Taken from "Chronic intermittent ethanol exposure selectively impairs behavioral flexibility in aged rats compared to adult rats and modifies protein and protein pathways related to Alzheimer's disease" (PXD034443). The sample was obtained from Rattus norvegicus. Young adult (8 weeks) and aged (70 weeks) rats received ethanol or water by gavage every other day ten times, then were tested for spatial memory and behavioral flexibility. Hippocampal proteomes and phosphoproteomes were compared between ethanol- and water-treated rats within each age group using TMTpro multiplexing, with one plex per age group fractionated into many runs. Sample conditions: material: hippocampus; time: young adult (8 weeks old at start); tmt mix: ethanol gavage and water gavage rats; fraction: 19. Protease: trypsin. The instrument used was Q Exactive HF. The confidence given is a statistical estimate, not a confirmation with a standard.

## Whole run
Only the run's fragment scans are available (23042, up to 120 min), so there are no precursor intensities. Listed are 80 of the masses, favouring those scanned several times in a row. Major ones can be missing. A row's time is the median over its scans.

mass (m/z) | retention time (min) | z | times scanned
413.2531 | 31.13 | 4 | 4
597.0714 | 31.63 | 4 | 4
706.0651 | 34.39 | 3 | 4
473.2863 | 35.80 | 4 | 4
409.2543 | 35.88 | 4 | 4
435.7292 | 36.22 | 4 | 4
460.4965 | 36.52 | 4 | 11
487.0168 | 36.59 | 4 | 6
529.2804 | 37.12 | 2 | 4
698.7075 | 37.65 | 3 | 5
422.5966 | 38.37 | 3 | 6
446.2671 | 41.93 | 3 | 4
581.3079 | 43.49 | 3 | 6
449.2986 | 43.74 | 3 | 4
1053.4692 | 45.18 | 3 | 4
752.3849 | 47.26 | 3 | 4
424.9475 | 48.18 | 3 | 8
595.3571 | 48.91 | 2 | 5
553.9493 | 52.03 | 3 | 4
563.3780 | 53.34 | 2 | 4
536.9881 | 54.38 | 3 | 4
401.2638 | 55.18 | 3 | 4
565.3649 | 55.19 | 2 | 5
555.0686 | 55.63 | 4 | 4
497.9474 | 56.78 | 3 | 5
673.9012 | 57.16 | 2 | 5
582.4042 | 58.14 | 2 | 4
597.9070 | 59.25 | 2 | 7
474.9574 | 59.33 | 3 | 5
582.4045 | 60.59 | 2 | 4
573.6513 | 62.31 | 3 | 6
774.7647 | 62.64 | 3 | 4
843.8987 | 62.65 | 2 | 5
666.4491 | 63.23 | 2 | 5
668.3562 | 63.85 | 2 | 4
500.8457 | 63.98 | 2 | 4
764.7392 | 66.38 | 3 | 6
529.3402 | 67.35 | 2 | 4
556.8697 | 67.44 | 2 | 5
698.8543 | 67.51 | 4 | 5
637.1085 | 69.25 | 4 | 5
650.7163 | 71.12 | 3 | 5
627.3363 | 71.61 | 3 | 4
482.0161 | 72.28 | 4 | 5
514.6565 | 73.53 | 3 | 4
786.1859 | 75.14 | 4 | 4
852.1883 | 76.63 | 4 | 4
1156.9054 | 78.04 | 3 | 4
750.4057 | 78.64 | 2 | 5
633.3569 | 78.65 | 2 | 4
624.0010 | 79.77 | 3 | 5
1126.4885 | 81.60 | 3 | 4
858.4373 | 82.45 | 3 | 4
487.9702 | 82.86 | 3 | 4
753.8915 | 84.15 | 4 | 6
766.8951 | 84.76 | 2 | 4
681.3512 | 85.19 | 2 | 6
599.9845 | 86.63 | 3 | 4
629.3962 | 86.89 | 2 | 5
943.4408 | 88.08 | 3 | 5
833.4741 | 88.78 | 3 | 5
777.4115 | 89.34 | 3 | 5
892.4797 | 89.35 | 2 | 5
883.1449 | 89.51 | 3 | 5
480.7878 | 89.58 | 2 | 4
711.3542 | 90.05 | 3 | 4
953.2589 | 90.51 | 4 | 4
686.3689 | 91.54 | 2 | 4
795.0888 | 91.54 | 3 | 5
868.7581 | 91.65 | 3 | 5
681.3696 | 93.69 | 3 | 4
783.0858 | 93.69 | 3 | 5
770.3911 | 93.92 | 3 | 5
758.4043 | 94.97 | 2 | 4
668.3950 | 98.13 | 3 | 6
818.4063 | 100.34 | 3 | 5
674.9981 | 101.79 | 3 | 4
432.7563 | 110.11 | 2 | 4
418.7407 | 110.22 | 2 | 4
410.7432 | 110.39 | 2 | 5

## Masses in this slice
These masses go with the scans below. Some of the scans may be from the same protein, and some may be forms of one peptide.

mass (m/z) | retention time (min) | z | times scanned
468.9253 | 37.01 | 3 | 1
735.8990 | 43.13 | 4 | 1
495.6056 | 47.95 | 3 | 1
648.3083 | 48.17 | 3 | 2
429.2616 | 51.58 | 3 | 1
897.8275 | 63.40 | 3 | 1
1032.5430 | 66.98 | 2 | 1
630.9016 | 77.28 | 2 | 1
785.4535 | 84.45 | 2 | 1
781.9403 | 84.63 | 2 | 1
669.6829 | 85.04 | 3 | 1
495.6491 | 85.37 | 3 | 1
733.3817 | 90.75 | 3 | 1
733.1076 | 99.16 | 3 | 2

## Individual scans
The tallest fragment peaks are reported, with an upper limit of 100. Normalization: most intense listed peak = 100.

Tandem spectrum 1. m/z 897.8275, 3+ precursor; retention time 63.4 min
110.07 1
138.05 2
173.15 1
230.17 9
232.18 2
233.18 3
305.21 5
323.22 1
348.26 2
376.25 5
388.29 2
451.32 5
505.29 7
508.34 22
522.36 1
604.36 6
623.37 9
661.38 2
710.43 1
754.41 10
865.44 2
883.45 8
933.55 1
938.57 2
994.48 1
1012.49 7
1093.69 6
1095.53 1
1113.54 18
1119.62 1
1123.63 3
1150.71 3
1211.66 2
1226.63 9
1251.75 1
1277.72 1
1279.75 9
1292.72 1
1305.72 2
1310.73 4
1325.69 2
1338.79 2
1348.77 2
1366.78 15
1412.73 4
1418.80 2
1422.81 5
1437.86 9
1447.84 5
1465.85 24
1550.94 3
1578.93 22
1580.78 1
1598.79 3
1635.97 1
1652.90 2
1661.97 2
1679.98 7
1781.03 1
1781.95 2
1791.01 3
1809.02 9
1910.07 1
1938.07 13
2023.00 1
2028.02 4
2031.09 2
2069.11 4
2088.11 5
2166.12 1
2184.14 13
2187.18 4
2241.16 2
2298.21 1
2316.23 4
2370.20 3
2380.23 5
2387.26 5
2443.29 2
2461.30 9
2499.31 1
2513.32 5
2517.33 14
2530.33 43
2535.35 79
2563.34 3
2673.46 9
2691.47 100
Best match: [TMTpro]-AEVGK[TMTpro]GESVITEEMNGK[TMTpro] at M+1, 90%
Assigned peaks:
451.32: y_1 +K[TMTpro]
508.34: y_2 +G
376.25: b_1 +[TMTpro]-A
505.29: b_2 +E
604.36: b_3 +V
661.38: b_4 +G
1093.69: b_5 +K[TMTpro]
1150.71: b_6 +G
1279.75: b_7 +E
1366.78: b_8 +S
1465.85: b_9 +V
1578.93: b_10 +I
1679.98: b_11 +T
1809.02: b_12 +E
1938.07: b_13 +E
2069.11: b_14 +M
865.44: y_5-NH3
994.48: y_6-NH3
1095.53: y_7-NH3
1580.78: y_12-NH3
2298.21: y_16-NH3
1348.77: b_8-H2O
1447.84: b_9-H2O
1661.97: b_11-H2O
1791.01: b_12-H2O
2166.12: b_15-NH3
348.26: a_1
1251.75: a_7
1338.79: a_8
1437.86: a_9
1550.94: a_10
1781.03: a_12
1910.07: a_13
305.21: whole tag

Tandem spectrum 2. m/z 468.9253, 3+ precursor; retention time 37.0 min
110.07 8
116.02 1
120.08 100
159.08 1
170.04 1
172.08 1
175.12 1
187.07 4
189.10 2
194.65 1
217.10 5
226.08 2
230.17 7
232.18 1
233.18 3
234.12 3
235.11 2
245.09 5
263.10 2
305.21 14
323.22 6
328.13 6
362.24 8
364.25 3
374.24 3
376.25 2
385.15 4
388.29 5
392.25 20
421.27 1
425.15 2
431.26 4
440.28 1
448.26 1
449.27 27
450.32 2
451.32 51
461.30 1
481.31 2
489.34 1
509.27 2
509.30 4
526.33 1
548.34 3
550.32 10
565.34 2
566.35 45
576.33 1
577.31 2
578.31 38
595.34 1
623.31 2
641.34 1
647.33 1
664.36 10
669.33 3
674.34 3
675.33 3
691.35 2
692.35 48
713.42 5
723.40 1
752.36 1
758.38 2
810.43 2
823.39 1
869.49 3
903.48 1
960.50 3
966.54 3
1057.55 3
Best match: [TMTpro]-SGENFDK[TMTpro], 99%
From: Protein kinase C gamma type (Prkcg, P63319)
Assigned peaks:
451.32: y_1 +K[TMTpro]
566.35: y_2 +D
713.42: y_3 +F
392.25: b_1 +[TMTpro]-S
449.27: b_2 +G
578.31: b_3 +E
692.35: b_4 +N
548.34: y_2-H2O
810.43: y_4-NH3
431.26: b_2-H2O
674.34: b_4-H2O
675.33: b_4-NH3
364.25: a_1
421.27: a_2
550.32: a_3
664.36: a_4
159.08: int GE-CO
187.07: int GE
235.11: int FD-CO
263.10: int FD
120.08: immonium F
305.21: whole tag

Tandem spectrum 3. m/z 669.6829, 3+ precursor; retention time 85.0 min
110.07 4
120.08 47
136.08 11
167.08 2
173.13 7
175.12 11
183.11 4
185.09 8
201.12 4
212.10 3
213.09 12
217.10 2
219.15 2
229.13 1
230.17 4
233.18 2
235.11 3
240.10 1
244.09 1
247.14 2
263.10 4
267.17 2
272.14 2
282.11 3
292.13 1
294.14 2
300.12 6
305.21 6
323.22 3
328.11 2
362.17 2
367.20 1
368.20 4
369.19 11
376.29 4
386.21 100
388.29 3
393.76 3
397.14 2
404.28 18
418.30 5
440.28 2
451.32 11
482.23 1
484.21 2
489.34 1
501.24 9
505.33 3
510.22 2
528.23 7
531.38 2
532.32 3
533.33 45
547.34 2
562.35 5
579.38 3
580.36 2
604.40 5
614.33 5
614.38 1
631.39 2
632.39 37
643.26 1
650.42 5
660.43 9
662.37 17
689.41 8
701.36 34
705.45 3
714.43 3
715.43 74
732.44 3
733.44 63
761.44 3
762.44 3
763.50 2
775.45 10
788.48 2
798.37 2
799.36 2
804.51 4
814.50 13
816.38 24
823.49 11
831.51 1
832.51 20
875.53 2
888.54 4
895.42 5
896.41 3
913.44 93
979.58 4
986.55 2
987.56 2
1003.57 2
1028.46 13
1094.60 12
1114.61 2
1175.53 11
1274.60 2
Best match: [TMTpro]-VEVTVFDPDSLDPNR, 99%
From: Endoplasmic reticulum-Golgi intermediate compartment protein (Ergic3, D3ZU83)
Assigned peaks:
175.12: y_1 +R
386.21: y_3 +PN
501.24: y_4 +D
614.33: y_5 +L
701.36: y_6 +S
816.38: y_7 +D
913.44: y_8 +P
1028.46: y_9 +D
1175.53: y_10 +F
1274.60: y_11 +V
404.28: b_1 +[TMTpro]-V
533.33: b_2 +E
632.39: b_3 +V
733.44: b_4 +T
832.51: b_5 +V
979.58: b_6 +F
1094.60: b_7 +D
272.14: y_2-NH3
368.20: y_3-H2O
369.19: y_3-NH3
484.21: y_4-NH3
798.37: y_7-H2O
799.36: y_7-NH3
895.42: y_8-H2O
896.41: y_8-NH3
614.38: b_3-H2O
715.43: b_4-H2O
814.50: b_5-H2O
376.29: a_1
505.33: a_2
604.40: a_3
705.45: a_4
804.51: a_5
173.13: int VT-CO
183.11: int VT-H2O
185.09: int DP-CO
201.12: int VT
212.10: int PN
213.09: int DP
219.15: int VF-CO
235.11: int FD-CO
247.14: int VF
263.10: int FD
282.11: int PDS-H2O
300.12: int PDS
328.11: int DPD
362.17: int VFD
528.23: int PDSLD
120.08: immonium F
305.21: whole tag

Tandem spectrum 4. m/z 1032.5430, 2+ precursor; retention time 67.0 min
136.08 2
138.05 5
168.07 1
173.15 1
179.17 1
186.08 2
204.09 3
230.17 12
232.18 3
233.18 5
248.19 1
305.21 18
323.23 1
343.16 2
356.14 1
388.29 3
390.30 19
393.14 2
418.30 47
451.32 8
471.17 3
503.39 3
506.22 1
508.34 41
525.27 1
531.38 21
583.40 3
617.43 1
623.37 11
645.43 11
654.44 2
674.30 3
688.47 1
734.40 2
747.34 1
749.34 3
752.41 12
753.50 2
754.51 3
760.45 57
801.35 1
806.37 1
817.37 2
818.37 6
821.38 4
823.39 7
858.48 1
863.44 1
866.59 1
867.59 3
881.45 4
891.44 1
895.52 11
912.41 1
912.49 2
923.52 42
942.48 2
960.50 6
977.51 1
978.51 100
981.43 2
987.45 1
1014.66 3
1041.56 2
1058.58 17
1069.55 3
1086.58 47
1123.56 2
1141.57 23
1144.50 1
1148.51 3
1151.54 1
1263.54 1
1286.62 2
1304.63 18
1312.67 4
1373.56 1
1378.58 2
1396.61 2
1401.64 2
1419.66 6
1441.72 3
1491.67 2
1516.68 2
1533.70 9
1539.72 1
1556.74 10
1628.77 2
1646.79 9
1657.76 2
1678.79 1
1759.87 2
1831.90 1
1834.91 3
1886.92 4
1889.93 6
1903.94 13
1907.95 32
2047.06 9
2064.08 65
Best match: [TMTpro]-IINDYYPEEDGK[TMTpro], 99%
From: Eukaryotic translation initiation factor 3 subunit B (Eif3b, Q4G061)
Assigned peaks:
451.32: y_1 +K[TMTpro]
508.34: y_2 +G
623.37: y_3 +D
752.41: y_4 +E
881.45: y_5 +E
978.51: y_6 +P
1141.57: y_7 +Y
1304.63: y_8 +Y
1419.66: y_9 +D
1533.70: y_10 +N
1646.79: y_11 +I
418.30: b_1 +[TMTpro]-I
531.38: b_2 +I
645.43: b_3 +N
760.45: b_4 +D
923.52: b_5 +Y
1086.58: b_6 +Y
1312.67: b_8 +PE
1441.72: b_9 +E
1556.74: b_10 +D
734.40: y_4-H2O
863.44: y_5-H2O
960.50: y_6-H2O
1123.56: y_7-H2O
1286.62: y_8-H2O
1401.64: y_9-H2O
1516.68: y_10-NH3
1628.77: y_11-H2O
1069.55: b_6-NH3
1539.72: b_10-NH3
390.30: a_1
503.39: a_2
617.43: a_3
895.52: a_5
1058.58: a_6
2064.08: p
343.16: int IND
356.14: int PEE
393.14: int NDY
471.17: int PEED
506.22: int INDY
136.08: immonium Y
305.21: whole tag

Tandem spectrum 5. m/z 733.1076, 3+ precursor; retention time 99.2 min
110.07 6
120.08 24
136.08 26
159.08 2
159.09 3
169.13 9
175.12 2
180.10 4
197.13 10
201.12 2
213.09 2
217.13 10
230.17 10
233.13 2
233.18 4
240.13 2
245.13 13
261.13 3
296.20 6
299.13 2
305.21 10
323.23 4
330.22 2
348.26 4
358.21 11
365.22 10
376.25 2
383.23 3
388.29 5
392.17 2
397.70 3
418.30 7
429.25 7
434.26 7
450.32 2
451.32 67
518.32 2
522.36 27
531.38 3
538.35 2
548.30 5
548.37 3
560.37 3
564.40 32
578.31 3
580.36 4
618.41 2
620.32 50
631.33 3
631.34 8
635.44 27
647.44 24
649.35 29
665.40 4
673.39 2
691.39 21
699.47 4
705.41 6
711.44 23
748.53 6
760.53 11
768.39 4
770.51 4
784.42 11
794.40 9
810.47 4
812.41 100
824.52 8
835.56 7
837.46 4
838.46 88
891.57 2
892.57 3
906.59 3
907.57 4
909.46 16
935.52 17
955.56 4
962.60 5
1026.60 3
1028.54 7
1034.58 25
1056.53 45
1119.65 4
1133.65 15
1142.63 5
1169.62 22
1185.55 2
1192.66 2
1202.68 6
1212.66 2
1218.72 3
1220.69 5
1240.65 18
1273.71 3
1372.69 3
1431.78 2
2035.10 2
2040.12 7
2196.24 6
Best match: [TMTpro]-ADSLFPVVSAASIIAK[TMTpro], 99%
From: Ribonuclease H2 subunit A (Rnaseh2a, Q5U209)
Assigned peaks:
451.32: y_1 +K[TMTpro]
522.36: y_2 +A
635.44: y_3 +I
748.53: y_4 +I
835.56: y_5 +S
906.59: y_6 +A
376.25: b_1 +[TMTpro]-A
578.31: b_3 +DS
691.39: b_4 +L
838.46: b_5 +F
935.52: b_6 +P
1034.58: b_7 +V
1133.65: b_8 +V
1220.69: b_9 +S
618.41: y_3-NH3
673.39: b_4-H2O
1202.68: b_9-H2O
1273.71: b_10-H2O
1431.78: b_12-H2O
348.26: a_1
810.47: a_5
296.20: int PVV
358.21: int LFP
383.23: int PVVS
120.08: immonium F
305.21: whole tag
Likely co-fragmented peptide: [TMTpro]-ENTYPFLAMIM[Oxidation]LK[TMTpro], 3+, precursor 732.41. Ions: b_2 548.30, y_2 564.40, b_3 649.35, y_3 711.44, b_4 812.41, y_4 824.52, b_5 909.46, y_5 955.56, y_6 1026.60, b_6 1056.53, b_7 1169.62, b_8 1240.65

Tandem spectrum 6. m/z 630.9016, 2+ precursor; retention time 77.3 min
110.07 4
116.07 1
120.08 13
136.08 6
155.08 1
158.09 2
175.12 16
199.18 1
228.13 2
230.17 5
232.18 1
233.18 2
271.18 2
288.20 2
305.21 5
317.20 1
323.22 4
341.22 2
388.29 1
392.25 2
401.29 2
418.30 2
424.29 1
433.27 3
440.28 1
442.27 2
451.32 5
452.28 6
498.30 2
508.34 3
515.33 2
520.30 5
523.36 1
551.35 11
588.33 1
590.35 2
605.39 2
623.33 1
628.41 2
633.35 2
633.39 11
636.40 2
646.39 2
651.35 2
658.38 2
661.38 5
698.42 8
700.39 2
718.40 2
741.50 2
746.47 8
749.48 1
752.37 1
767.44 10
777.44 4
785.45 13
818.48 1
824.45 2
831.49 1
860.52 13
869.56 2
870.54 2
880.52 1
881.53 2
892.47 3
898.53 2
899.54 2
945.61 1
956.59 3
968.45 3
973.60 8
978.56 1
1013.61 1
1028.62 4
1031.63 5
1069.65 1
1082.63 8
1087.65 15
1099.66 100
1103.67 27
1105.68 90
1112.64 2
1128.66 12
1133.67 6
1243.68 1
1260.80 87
Best match: [TMTpro]-SQLLNLIR, 90%
From: Haloacid dehalogenase-like hydrolase domain-containing protein 2 (Hdhd2, Q6QI86)
Assigned peaks:
175.12: y_1 +R
288.20: y_2 +I
401.29: y_3 +L
515.33: y_4 +N
628.41: y_5 +L
741.50: y_6 +L
869.56: y_7 +Q
392.25: b_1 +[TMTpro]-S
520.30: b_2 +Q
633.39: b_3 +L
746.47: b_4 +L
860.52: b_5 +N
973.60: b_6 +L
158.09: y_1-NH3
271.18: y_2-NH3
498.30: y_4-NH3
605.39: a_3
945.61: a_6
1260.80: p
305.21: whole tag

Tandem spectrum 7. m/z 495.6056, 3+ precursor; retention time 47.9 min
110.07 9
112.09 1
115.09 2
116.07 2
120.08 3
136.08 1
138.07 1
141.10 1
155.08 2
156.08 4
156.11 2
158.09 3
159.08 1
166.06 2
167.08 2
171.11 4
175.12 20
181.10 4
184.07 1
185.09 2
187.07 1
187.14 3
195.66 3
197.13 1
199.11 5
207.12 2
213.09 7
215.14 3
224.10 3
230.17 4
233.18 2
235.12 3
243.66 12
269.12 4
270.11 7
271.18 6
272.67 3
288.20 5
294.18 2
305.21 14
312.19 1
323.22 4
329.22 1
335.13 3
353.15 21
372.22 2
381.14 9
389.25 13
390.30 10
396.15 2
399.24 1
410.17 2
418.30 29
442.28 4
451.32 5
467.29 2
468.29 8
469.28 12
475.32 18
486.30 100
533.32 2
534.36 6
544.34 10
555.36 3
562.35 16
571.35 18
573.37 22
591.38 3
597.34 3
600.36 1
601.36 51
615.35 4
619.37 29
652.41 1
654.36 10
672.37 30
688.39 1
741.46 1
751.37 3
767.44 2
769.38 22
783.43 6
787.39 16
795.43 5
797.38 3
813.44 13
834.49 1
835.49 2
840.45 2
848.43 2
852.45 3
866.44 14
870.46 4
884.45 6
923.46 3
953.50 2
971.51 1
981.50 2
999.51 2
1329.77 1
Best match: [TMTpro]-LGSGPD[Dehydrated]GEPTIR, 90%
From: Protein kinase C gamma type (Prkcg, P63319)
Assigned peaks:
175.12: y_1 +R
288.20: y_2 +I
389.25: y_3 +T
486.30: y_4 +P
243.66: y_4^2+
615.35: y_5 +E
672.37: y_6 +G
769.38: y_7 +D[Dehydrated]
866.44: y_8 +P
923.46: y_9 +G
418.30: b_1 +[TMTpro]-L
475.32: b_2 +G
562.35: b_3 +S
619.37: b_4 +G
813.44: b_6 +PD[Dehydrated]
870.46: b_7 +G
999.51: b_8 +E
158.09: y_1-NH3
271.18: y_2-NH3
372.22: y_3-NH3
468.29: y_4-H2O
469.28: y_4-NH3
597.34: y_5-H2O
654.36: y_6-H2O
751.37: y_7-H2O
848.43: y_8-H2O
544.34: b_3-H2O
601.36: b_4-H2O
795.43: b_6-H2O
852.45: b_7-H2O
981.50: b_8-H2O
390.30: a_1
534.36: a_3
591.38: a_4
971.51: a_8
155.08: int GP
159.08: int GE-CO
171.11: int PT-CO
181.10: int PT-H2O
187.07: int GE
187.14: int TI-CO
197.13: int TI-H2O
199.11: int PT
215.14: int TI
294.18: int PTI-H2O
312.19: int PTI
381.14: int PD[Dehydrated]GE
112.09: immonium R-NH3
305.21: whole tag

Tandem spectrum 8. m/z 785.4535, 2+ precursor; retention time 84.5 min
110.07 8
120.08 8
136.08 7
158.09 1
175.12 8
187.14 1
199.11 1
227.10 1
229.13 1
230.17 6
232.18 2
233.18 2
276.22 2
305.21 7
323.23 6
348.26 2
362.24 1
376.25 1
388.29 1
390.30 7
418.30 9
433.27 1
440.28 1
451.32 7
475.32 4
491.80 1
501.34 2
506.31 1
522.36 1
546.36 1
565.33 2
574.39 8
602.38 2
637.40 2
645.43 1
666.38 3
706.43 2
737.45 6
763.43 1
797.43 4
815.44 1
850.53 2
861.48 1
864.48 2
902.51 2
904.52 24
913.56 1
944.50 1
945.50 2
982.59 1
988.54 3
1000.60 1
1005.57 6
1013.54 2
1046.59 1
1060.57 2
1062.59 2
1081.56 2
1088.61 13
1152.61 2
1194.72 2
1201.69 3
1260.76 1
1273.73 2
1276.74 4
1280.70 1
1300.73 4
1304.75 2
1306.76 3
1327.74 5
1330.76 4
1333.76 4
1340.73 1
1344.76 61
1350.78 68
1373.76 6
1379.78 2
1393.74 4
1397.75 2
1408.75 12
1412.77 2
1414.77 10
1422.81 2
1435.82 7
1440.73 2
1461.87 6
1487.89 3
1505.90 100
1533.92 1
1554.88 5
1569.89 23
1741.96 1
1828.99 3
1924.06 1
Best match: [TMTpro]-LM[Oxidation]TPTLSFLAR, 99%
From: MAP7 domain-containing protein 1 (Map7d1, A0A8I5ZM56)
Assigned peaks:
175.12: y_1 +R
506.31: y_4 +FLA
706.43: y_6 +LS
904.52: y_8 +PT
1005.57: y_9 +T
1152.61: y_10 +M[Oxidation]
418.30: b_1 +[TMTpro]-L
565.33: b_2 +M[Oxidation]
666.38: b_3 +T
763.43: b_4 +P
864.48: b_5 +T
158.09: y_1-NH3
229.13: y_2-NH3
988.54: y_9-NH3
1088.61: y_10-CH4SO
501.34: b_2-CH4SO
602.38: b_3-CH4SO
913.56: b_6-CH4SO
1000.60: b_7-CH4SO
1046.59: b_7-H2O
390.30: a_1
1569.89: p
120.08: immonium F
305.21: whole tag

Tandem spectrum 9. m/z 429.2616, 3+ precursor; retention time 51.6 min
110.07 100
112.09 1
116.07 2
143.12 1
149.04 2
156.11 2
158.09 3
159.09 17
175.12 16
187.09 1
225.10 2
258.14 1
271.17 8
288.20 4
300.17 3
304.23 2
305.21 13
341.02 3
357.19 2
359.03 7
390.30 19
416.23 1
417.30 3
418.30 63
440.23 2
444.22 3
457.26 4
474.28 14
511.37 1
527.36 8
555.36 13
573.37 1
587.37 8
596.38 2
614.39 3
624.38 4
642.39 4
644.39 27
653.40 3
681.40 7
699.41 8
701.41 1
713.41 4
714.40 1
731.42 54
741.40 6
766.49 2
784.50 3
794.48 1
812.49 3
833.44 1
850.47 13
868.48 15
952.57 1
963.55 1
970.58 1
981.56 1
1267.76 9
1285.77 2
Best match: [TMTpro]-LHSGLWLR, 99%
From: Large ribosomal subunit protein bL35m (Mrpl35, A6IA89)
Assigned peaks:
175.12: y_1 +R
288.20: y_2 +L
474.28: y_3 +W
587.37: y_4 +L
644.39: y_5 +G
731.42: y_6 +S
868.48: y_7 +H
418.30: b_1 +[TMTpro]-L
555.36: b_2 +H
642.39: b_3 +S
699.41: b_4 +G
812.49: b_5 +L
158.09: y_1-NH3
271.17: y_2-NH3
457.26: y_3-NH3
713.41: y_6-H2O
714.40: y_6-NH3
850.47: y_7-H2O
624.38: b_3-H2O
681.40: b_4-H2O
794.48: b_5-H2O
390.30: a_1
527.36: a_2
614.39: a_3
784.50: a_5
1285.77: p
225.10: int HS
258.14: int SGL
300.17: int LW
357.19: int GLW
444.22: int SGLW
110.07: immonium H
112.09: immonium R-NH3
159.09: immonium W
305.21: whole tag

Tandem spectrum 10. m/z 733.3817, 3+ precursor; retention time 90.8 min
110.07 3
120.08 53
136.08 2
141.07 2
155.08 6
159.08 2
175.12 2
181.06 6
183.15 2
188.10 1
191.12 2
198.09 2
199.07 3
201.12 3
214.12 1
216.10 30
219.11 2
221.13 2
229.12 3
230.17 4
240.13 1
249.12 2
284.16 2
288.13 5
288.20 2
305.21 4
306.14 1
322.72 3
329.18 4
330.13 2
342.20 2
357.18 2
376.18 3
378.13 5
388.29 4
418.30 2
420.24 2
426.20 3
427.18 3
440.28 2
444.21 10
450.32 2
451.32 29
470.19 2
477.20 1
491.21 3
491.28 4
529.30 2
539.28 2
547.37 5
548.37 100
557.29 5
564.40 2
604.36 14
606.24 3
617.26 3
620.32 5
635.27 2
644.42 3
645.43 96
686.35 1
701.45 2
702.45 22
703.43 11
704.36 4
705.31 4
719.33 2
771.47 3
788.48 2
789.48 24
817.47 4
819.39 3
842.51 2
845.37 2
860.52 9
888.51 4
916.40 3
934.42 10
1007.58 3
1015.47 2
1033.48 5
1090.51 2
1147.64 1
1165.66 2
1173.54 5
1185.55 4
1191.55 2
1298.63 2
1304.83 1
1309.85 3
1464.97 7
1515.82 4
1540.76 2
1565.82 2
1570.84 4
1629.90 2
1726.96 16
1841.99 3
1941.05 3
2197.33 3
Best match: SQLDLFDDVGTFASGPPK[TMTpro], 99%
From: ADP-ribosylation factor GTPase-activating protein 2 (Arfgap2, Q3MID3)
Assigned peaks:
451.32: y_1 +K[TMTpro]
548.37: y_2 +P
645.43: y_3 +P
702.45: y_4 +G
789.48: y_5 +S
860.52: y_6 +A
1007.58: y_7 +F
1165.66: y_9 +GT
216.10: b_2 +SQ
329.18: b_3 +L
444.21: b_4 +D
557.29: b_5 +L
704.36: b_6 +F
819.39: b_7 +D
934.42: b_8 +D
1033.48: b_9 +V
1090.51: b_10 +G
1191.55: b_11 +T
771.47: y_5-H2O
842.51: y_6-H2O
1147.64: y_9-H2O
198.09: b_2-H2O
199.07: b_2-NH3
426.20: b_4-H2O
427.18: b_4-NH3
539.28: b_5-H2O
686.35: b_6-H2O
916.40: b_8-H2O
1015.47: b_9-H2O
1173.54: b_11-H2O
188.10: a_2
529.30: a_5
141.07: int GT-H2O
155.08: int GP
159.08: int GT
191.12: int FA-CO
201.12: int LD-CO
219.11: int FA
221.13: int TF-CO
229.12: int LD
249.12: int TF
288.13: int GTF-H2O
306.14: int GTF
330.13: int DDV
342.20: int LDL
357.18: int QLD
376.18: int DLF
378.13: int FDD
477.20: int FDDV
491.21: int DLFD
120.08: immonium F
305.21: whole tag

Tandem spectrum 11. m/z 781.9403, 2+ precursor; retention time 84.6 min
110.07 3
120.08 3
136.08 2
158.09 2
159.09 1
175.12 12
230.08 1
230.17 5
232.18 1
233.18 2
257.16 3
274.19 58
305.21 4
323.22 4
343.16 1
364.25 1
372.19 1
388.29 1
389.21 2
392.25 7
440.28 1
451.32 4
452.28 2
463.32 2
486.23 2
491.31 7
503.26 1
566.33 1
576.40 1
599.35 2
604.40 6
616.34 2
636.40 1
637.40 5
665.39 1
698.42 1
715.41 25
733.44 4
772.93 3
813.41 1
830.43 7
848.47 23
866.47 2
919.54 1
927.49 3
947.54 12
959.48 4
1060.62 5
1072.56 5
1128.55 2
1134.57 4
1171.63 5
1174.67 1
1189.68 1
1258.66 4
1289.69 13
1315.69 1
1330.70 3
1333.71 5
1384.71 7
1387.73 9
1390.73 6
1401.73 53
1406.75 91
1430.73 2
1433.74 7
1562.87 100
Best match: [TMTpro]-SVIEDVINDVR, 99%
From: Transcription initiation factor IIA subunit 1 (Gtf2a1, O08949)
Assigned peaks:
175.12: y_1 +R
274.19: y_2 +V
389.21: y_3 +D
503.26: y_4 +N
616.34: y_5 +I
715.41: y_6 +V
830.43: y_7 +D
959.48: y_8 +E
1072.56: y_9 +I
1171.63: y_10 +V
392.25: b_1 +[TMTpro]-S
491.31: b_2 +V
604.40: b_3 +I
733.44: b_4 +E
848.47: b_5 +D
947.54: b_6 +V
1060.62: b_7 +I
1174.67: b_8 +N
1289.69: b_9 +D
158.09: y_1-NH3
257.16: y_2-NH3
372.19: y_3-NH3
486.23: y_4-NH3
813.41: y_7-NH3
364.25: a_1
463.32: a_2
576.40: a_3
919.54: a_6
772.93: p-H2O^2+
1562.87: p
343.16: int IND
305.21: whole tag

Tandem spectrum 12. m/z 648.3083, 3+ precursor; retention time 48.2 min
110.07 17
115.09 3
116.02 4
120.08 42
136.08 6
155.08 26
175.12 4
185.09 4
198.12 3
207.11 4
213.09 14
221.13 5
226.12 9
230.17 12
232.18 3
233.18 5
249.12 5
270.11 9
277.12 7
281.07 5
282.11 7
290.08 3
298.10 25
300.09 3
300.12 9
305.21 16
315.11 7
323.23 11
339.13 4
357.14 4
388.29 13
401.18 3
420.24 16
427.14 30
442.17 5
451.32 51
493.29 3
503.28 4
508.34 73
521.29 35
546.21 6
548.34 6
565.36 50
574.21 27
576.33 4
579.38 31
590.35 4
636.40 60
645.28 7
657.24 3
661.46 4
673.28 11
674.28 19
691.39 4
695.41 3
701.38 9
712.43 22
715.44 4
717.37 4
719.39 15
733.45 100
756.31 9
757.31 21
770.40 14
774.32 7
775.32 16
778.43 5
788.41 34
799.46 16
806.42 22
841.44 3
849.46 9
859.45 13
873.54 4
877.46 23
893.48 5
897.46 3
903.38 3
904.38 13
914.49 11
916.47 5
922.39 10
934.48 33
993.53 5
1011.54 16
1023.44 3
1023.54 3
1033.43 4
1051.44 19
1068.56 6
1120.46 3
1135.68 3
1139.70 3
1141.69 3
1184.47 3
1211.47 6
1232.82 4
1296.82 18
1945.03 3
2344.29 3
Best match: C[Carbamidomethyl]HEFVTFEC[Carbamidomethyl]PGAGK[TMTpro], 99%
From: Protein kinase C gamma type (Prkcg, P63319)
Assigned peaks:
451.32: y_1 +K[TMTpro]
508.34: y_2 +G
579.38: y_3 +A
636.40: y_4 +G
733.45: y_5 +P
893.48: y_6 +C[Carbamidomethyl]
298.10: b_2 +C[Carbamidomethyl]H
427.14: b_3 +E
574.21: b_4 +F
673.28: b_5 +V
774.32: b_6 +T
756.31: b_6-H2O
903.38: b_7-H2O
546.21: a_4
645.28: a_5
226.12: int PGA
315.11: int C[Carbamidomethyl]PG
110.07: immonium H
120.08: immonium F
305.21: whole tag

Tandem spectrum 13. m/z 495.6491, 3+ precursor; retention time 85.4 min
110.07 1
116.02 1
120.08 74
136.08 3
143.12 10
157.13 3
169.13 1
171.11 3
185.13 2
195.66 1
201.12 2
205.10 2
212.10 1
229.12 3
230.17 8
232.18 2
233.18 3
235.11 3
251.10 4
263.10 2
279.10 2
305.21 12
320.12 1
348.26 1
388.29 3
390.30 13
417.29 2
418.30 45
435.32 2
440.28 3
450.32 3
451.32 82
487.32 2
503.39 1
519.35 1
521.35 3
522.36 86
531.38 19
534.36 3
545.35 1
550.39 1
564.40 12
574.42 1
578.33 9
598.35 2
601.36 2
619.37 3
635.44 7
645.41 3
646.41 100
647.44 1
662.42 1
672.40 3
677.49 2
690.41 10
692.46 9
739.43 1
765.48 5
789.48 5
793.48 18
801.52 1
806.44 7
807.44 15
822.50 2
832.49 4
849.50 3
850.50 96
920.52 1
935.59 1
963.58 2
Best match: [TMTpro]-LLDFLQK[TMTpro], 75%
From: Transcription factor SPT20 homolog (Supt20h, Q66HC7), if the peptide is right
Assigned peaks:
451.32: y_1 +K[TMTpro]
692.46: y_3 +LQ
418.30: b_1 +[TMTpro]-L
531.38: b_2 +L
646.41: b_3 +D
793.48: b_4 +F
822.50: y_4-NH3
390.30: a_1
503.39: a_2
765.48: a_4
201.12: int LD-CO
229.12: int LD
235.11: int DF-CO
263.10: int DF
120.08: immonium F
305.21: whole tag

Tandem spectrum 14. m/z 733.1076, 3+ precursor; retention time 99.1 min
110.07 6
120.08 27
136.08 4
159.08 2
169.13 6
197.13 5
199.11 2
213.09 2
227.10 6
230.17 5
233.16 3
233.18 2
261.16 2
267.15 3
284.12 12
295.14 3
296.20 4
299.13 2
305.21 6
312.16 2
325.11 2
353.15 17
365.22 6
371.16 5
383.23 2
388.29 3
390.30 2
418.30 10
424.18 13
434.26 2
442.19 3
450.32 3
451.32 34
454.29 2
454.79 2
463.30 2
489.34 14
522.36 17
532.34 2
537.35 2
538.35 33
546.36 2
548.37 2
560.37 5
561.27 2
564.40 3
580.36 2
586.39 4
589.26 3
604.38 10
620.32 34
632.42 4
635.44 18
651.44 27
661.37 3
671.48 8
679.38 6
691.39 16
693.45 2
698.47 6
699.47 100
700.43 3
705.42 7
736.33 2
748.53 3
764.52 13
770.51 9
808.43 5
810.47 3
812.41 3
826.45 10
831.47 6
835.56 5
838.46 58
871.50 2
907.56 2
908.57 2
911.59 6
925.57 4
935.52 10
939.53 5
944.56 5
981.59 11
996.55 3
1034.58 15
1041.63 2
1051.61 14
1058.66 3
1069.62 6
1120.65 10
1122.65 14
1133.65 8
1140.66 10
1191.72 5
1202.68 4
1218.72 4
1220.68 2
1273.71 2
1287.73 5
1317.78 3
Same precursor as scan 5 and at about the same time. Recurring here: that scan's b_7, b_8, b_9, y_1, y_2, y_3, y_4 and y_5.
Best match: [TMTpro]-ADSLFPVVSAASIIAK[TMTpro], 99%
From: Ribonuclease H2 subunit A (Rnaseh2a, Q5U209)
Assigned peaks:
451.32: y_1 +K[TMTpro]
522.36: y_2 +A
635.44: y_3 +I
748.53: y_4 +I
835.56: y_5 +S
691.39: b_4
838.46: b_5 +F
935.52: b_6 +P
1034.58: b_7 +V
1133.65: b_8 +V
1220.68: b_9 +S
1202.68: b_9-H2O
1273.71: b_10-H2O
810.47: a_5
296.20: int PVV
383.23: int PVVS
120.08: immonium F
305.21: whole tag

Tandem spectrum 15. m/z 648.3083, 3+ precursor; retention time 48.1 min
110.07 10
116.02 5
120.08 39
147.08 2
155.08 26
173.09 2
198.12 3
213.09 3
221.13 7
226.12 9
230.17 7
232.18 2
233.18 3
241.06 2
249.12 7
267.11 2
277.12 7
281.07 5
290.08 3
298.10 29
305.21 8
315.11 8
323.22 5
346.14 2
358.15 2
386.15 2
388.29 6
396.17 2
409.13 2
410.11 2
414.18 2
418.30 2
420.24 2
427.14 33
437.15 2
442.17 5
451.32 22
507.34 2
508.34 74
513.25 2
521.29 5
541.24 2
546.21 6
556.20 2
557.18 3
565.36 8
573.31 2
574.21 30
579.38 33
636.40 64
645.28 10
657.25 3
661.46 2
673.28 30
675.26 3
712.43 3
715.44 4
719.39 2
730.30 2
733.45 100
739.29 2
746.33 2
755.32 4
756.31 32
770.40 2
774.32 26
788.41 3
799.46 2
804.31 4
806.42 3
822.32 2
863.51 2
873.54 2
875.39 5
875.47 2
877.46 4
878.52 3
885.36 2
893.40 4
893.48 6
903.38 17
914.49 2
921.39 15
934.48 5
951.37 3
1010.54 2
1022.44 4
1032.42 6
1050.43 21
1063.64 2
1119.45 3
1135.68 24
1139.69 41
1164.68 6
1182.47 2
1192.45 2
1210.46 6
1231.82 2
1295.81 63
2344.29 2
Same precursor as scan 12 and at about the same time. The peaks in common include that scan's b_5, b_6, y_1, y_2, y_3, y_4, y_5 and y_6.
Best match: C[Carbamidomethyl]HEFVTFEC[Carbamidomethyl]PGAGK[TMTpro], 99%
From: Protein kinase C gamma type (Prkcg, P63319)
Assigned peaks:
451.32: y_1 +K[TMTpro]
508.34: y_2 +G
579.38: y_3 +A
636.40: y_4 +G
733.45: y_5 +P
893.48: y_6 +C[Carbamidomethyl]
298.10: b_2 +C[Carbamidomethyl]H
427.14: b_3 +E
574.21: b_4 +F
673.28: b_5 +V
774.32: b_6 +T
921.39: b_7 +F
1050.43: b_8 +E
1210.46: b_9 +C[Carbamidomethyl]
409.13: b_3-H2O
556.20: b_4-H2O
756.31: b_6-H2O
903.38: b_7-H2O
1032.42: b_8-H2O
1192.45: b_9-H2O
546.21: a_4
645.28: a_5
746.33: a_6
893.40: a_7
1022.44: a_8
1182.47: a_9
155.08: int PG
221.13: int TF-CO
226.12: int PGA
249.12: int TF
267.11: int HE
277.12: int EF
290.08: int EC[Carbamidomethyl]
315.11: int C[Carbamidomethyl]PG
386.15: int C[Carbamidomethyl]PGA
396.17: int HEF-H2O
414.18: int HEF
437.15: int FEC[Carbamidomethyl]
513.25: int HEFV
110.07: immonium H
120.08: immonium F
305.21: whole tag

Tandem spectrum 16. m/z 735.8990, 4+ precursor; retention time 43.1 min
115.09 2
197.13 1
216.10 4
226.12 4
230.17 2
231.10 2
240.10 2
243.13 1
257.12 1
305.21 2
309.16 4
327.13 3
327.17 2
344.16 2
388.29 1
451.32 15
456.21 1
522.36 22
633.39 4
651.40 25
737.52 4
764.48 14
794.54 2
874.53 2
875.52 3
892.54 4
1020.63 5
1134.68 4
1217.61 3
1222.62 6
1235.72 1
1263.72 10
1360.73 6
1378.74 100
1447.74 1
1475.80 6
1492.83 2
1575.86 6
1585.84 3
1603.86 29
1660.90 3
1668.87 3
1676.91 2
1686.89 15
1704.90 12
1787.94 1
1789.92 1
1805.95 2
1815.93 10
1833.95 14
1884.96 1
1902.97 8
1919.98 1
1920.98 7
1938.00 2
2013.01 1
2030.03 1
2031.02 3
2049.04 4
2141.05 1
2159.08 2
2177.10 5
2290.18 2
Best match: [TMTpro]-K[TMTpro]GPENEDPQTESQQLEAK[TMTpro], 99%
From: BAG family molecular chaperone regulator 3 (Bag3, A6IA08)
Assigned peaks:
451.32: y_1 +K[TMTpro]
522.36: y_2 +A
651.40: y_3 +E
764.48: y_4 +L
892.54: y_5 +Q
737.52: b_1 +[TMTpro]-K[TMTpro]
794.54: b_2 +G
1020.63: b_4 +PE
1134.68: b_5 +N
1263.72: b_6 +E
1378.74: b_7 +D
1475.80: b_8 +P
1603.86: b_9 +Q
1704.90: b_10 +T
1833.95: b_11 +E
1920.98: b_12 +S
2049.04: b_13 +Q
2177.10: b_14 +Q
2290.18: b_15 +L
633.39: y_3-H2O
874.53: y_5-H2O
875.52: y_5-NH3
1360.73: b_7-H2O
1585.84: b_9-H2O
1686.89: b_10-H2O
1815.93: b_11-H2O
1902.97: b_12-H2O
2031.02: b_13-H2O
2159.08: b_14-H2O
1235.72: a_6
1575.86: a_9
1676.91: a_10
1805.95: a_11
216.10: int SQ
226.12: int PQ
231.10: int TE
243.13: int LE
257.12: int QQ
309.16: int PQT-H2O
327.17: int PQT
344.16: int SQQ
456.21: int PQTE
305.21: whole tag

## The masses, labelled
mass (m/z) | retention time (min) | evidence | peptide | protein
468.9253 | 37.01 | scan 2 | [TMTpro]-SGENFDK[TMTpro] | Prkcg
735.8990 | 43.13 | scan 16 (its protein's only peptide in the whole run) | [TMTpro]-K[TMTpro]GPENEDPQTESQQLEAK[TMTpro] | Bag3 (rests on one peptide)
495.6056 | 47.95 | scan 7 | [TMTpro]-LGSGPD[Dehydrated]GEPTIR | Prkcg
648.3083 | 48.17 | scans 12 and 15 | C[Carbamidomethyl]HEFVTFEC[Carbamidomethyl]PGAGK[TMTpro] | Prkcg
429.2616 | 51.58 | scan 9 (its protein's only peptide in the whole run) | [TMTpro]-LHSGLWLR | Mrpl35 (rests on one peptide)
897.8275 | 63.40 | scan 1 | [TMTpro]-AEVGK[TMTpro]GESVITEEMNGK[TMTpro] at M+1 | -
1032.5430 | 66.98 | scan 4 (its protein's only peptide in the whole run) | [TMTpro]-IINDYYPEEDGK[TMTpro] | Eif3b (rests on one peptide)
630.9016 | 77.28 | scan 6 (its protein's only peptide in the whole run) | [TMTpro]-SQLLNLIR | Hdhd2 (rests on one peptide)
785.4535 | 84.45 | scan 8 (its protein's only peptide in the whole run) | [TMTpro]-LM[Oxidation]TPTLSFLAR | Map7d1 (rests on one peptide)
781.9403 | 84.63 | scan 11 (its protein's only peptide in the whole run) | [TMTpro]-SVIEDVINDVR | Gtf2a1 (rests on one peptide)
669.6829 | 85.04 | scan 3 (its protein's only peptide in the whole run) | [TMTpro]-VEVTVFDPDSLDPNR | Ergic3 (rests on one peptide)
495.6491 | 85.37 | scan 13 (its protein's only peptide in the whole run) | [TMTpro]-LLDFLQK[TMTpro] (uncertain) | Supt20h, if the peptide is right (rests on one peptide)
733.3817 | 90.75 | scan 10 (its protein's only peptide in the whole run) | SQLDLFDDVGTFASGPPK[TMTpro] | Arfgap2 (rests on one peptide)
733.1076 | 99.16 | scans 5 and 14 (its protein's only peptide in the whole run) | [TMTpro]-ADSLFPVVSAASIIAK[TMTpro] | Rnaseh2a (rests on one peptide)

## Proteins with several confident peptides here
- Scans 2, 7, 12 and 15: 3 peptides of Protein kinase C gamma type (Prkcg, P63319). These scans cover residues 77-90, 598-609 and 639-645 of its 697 residues.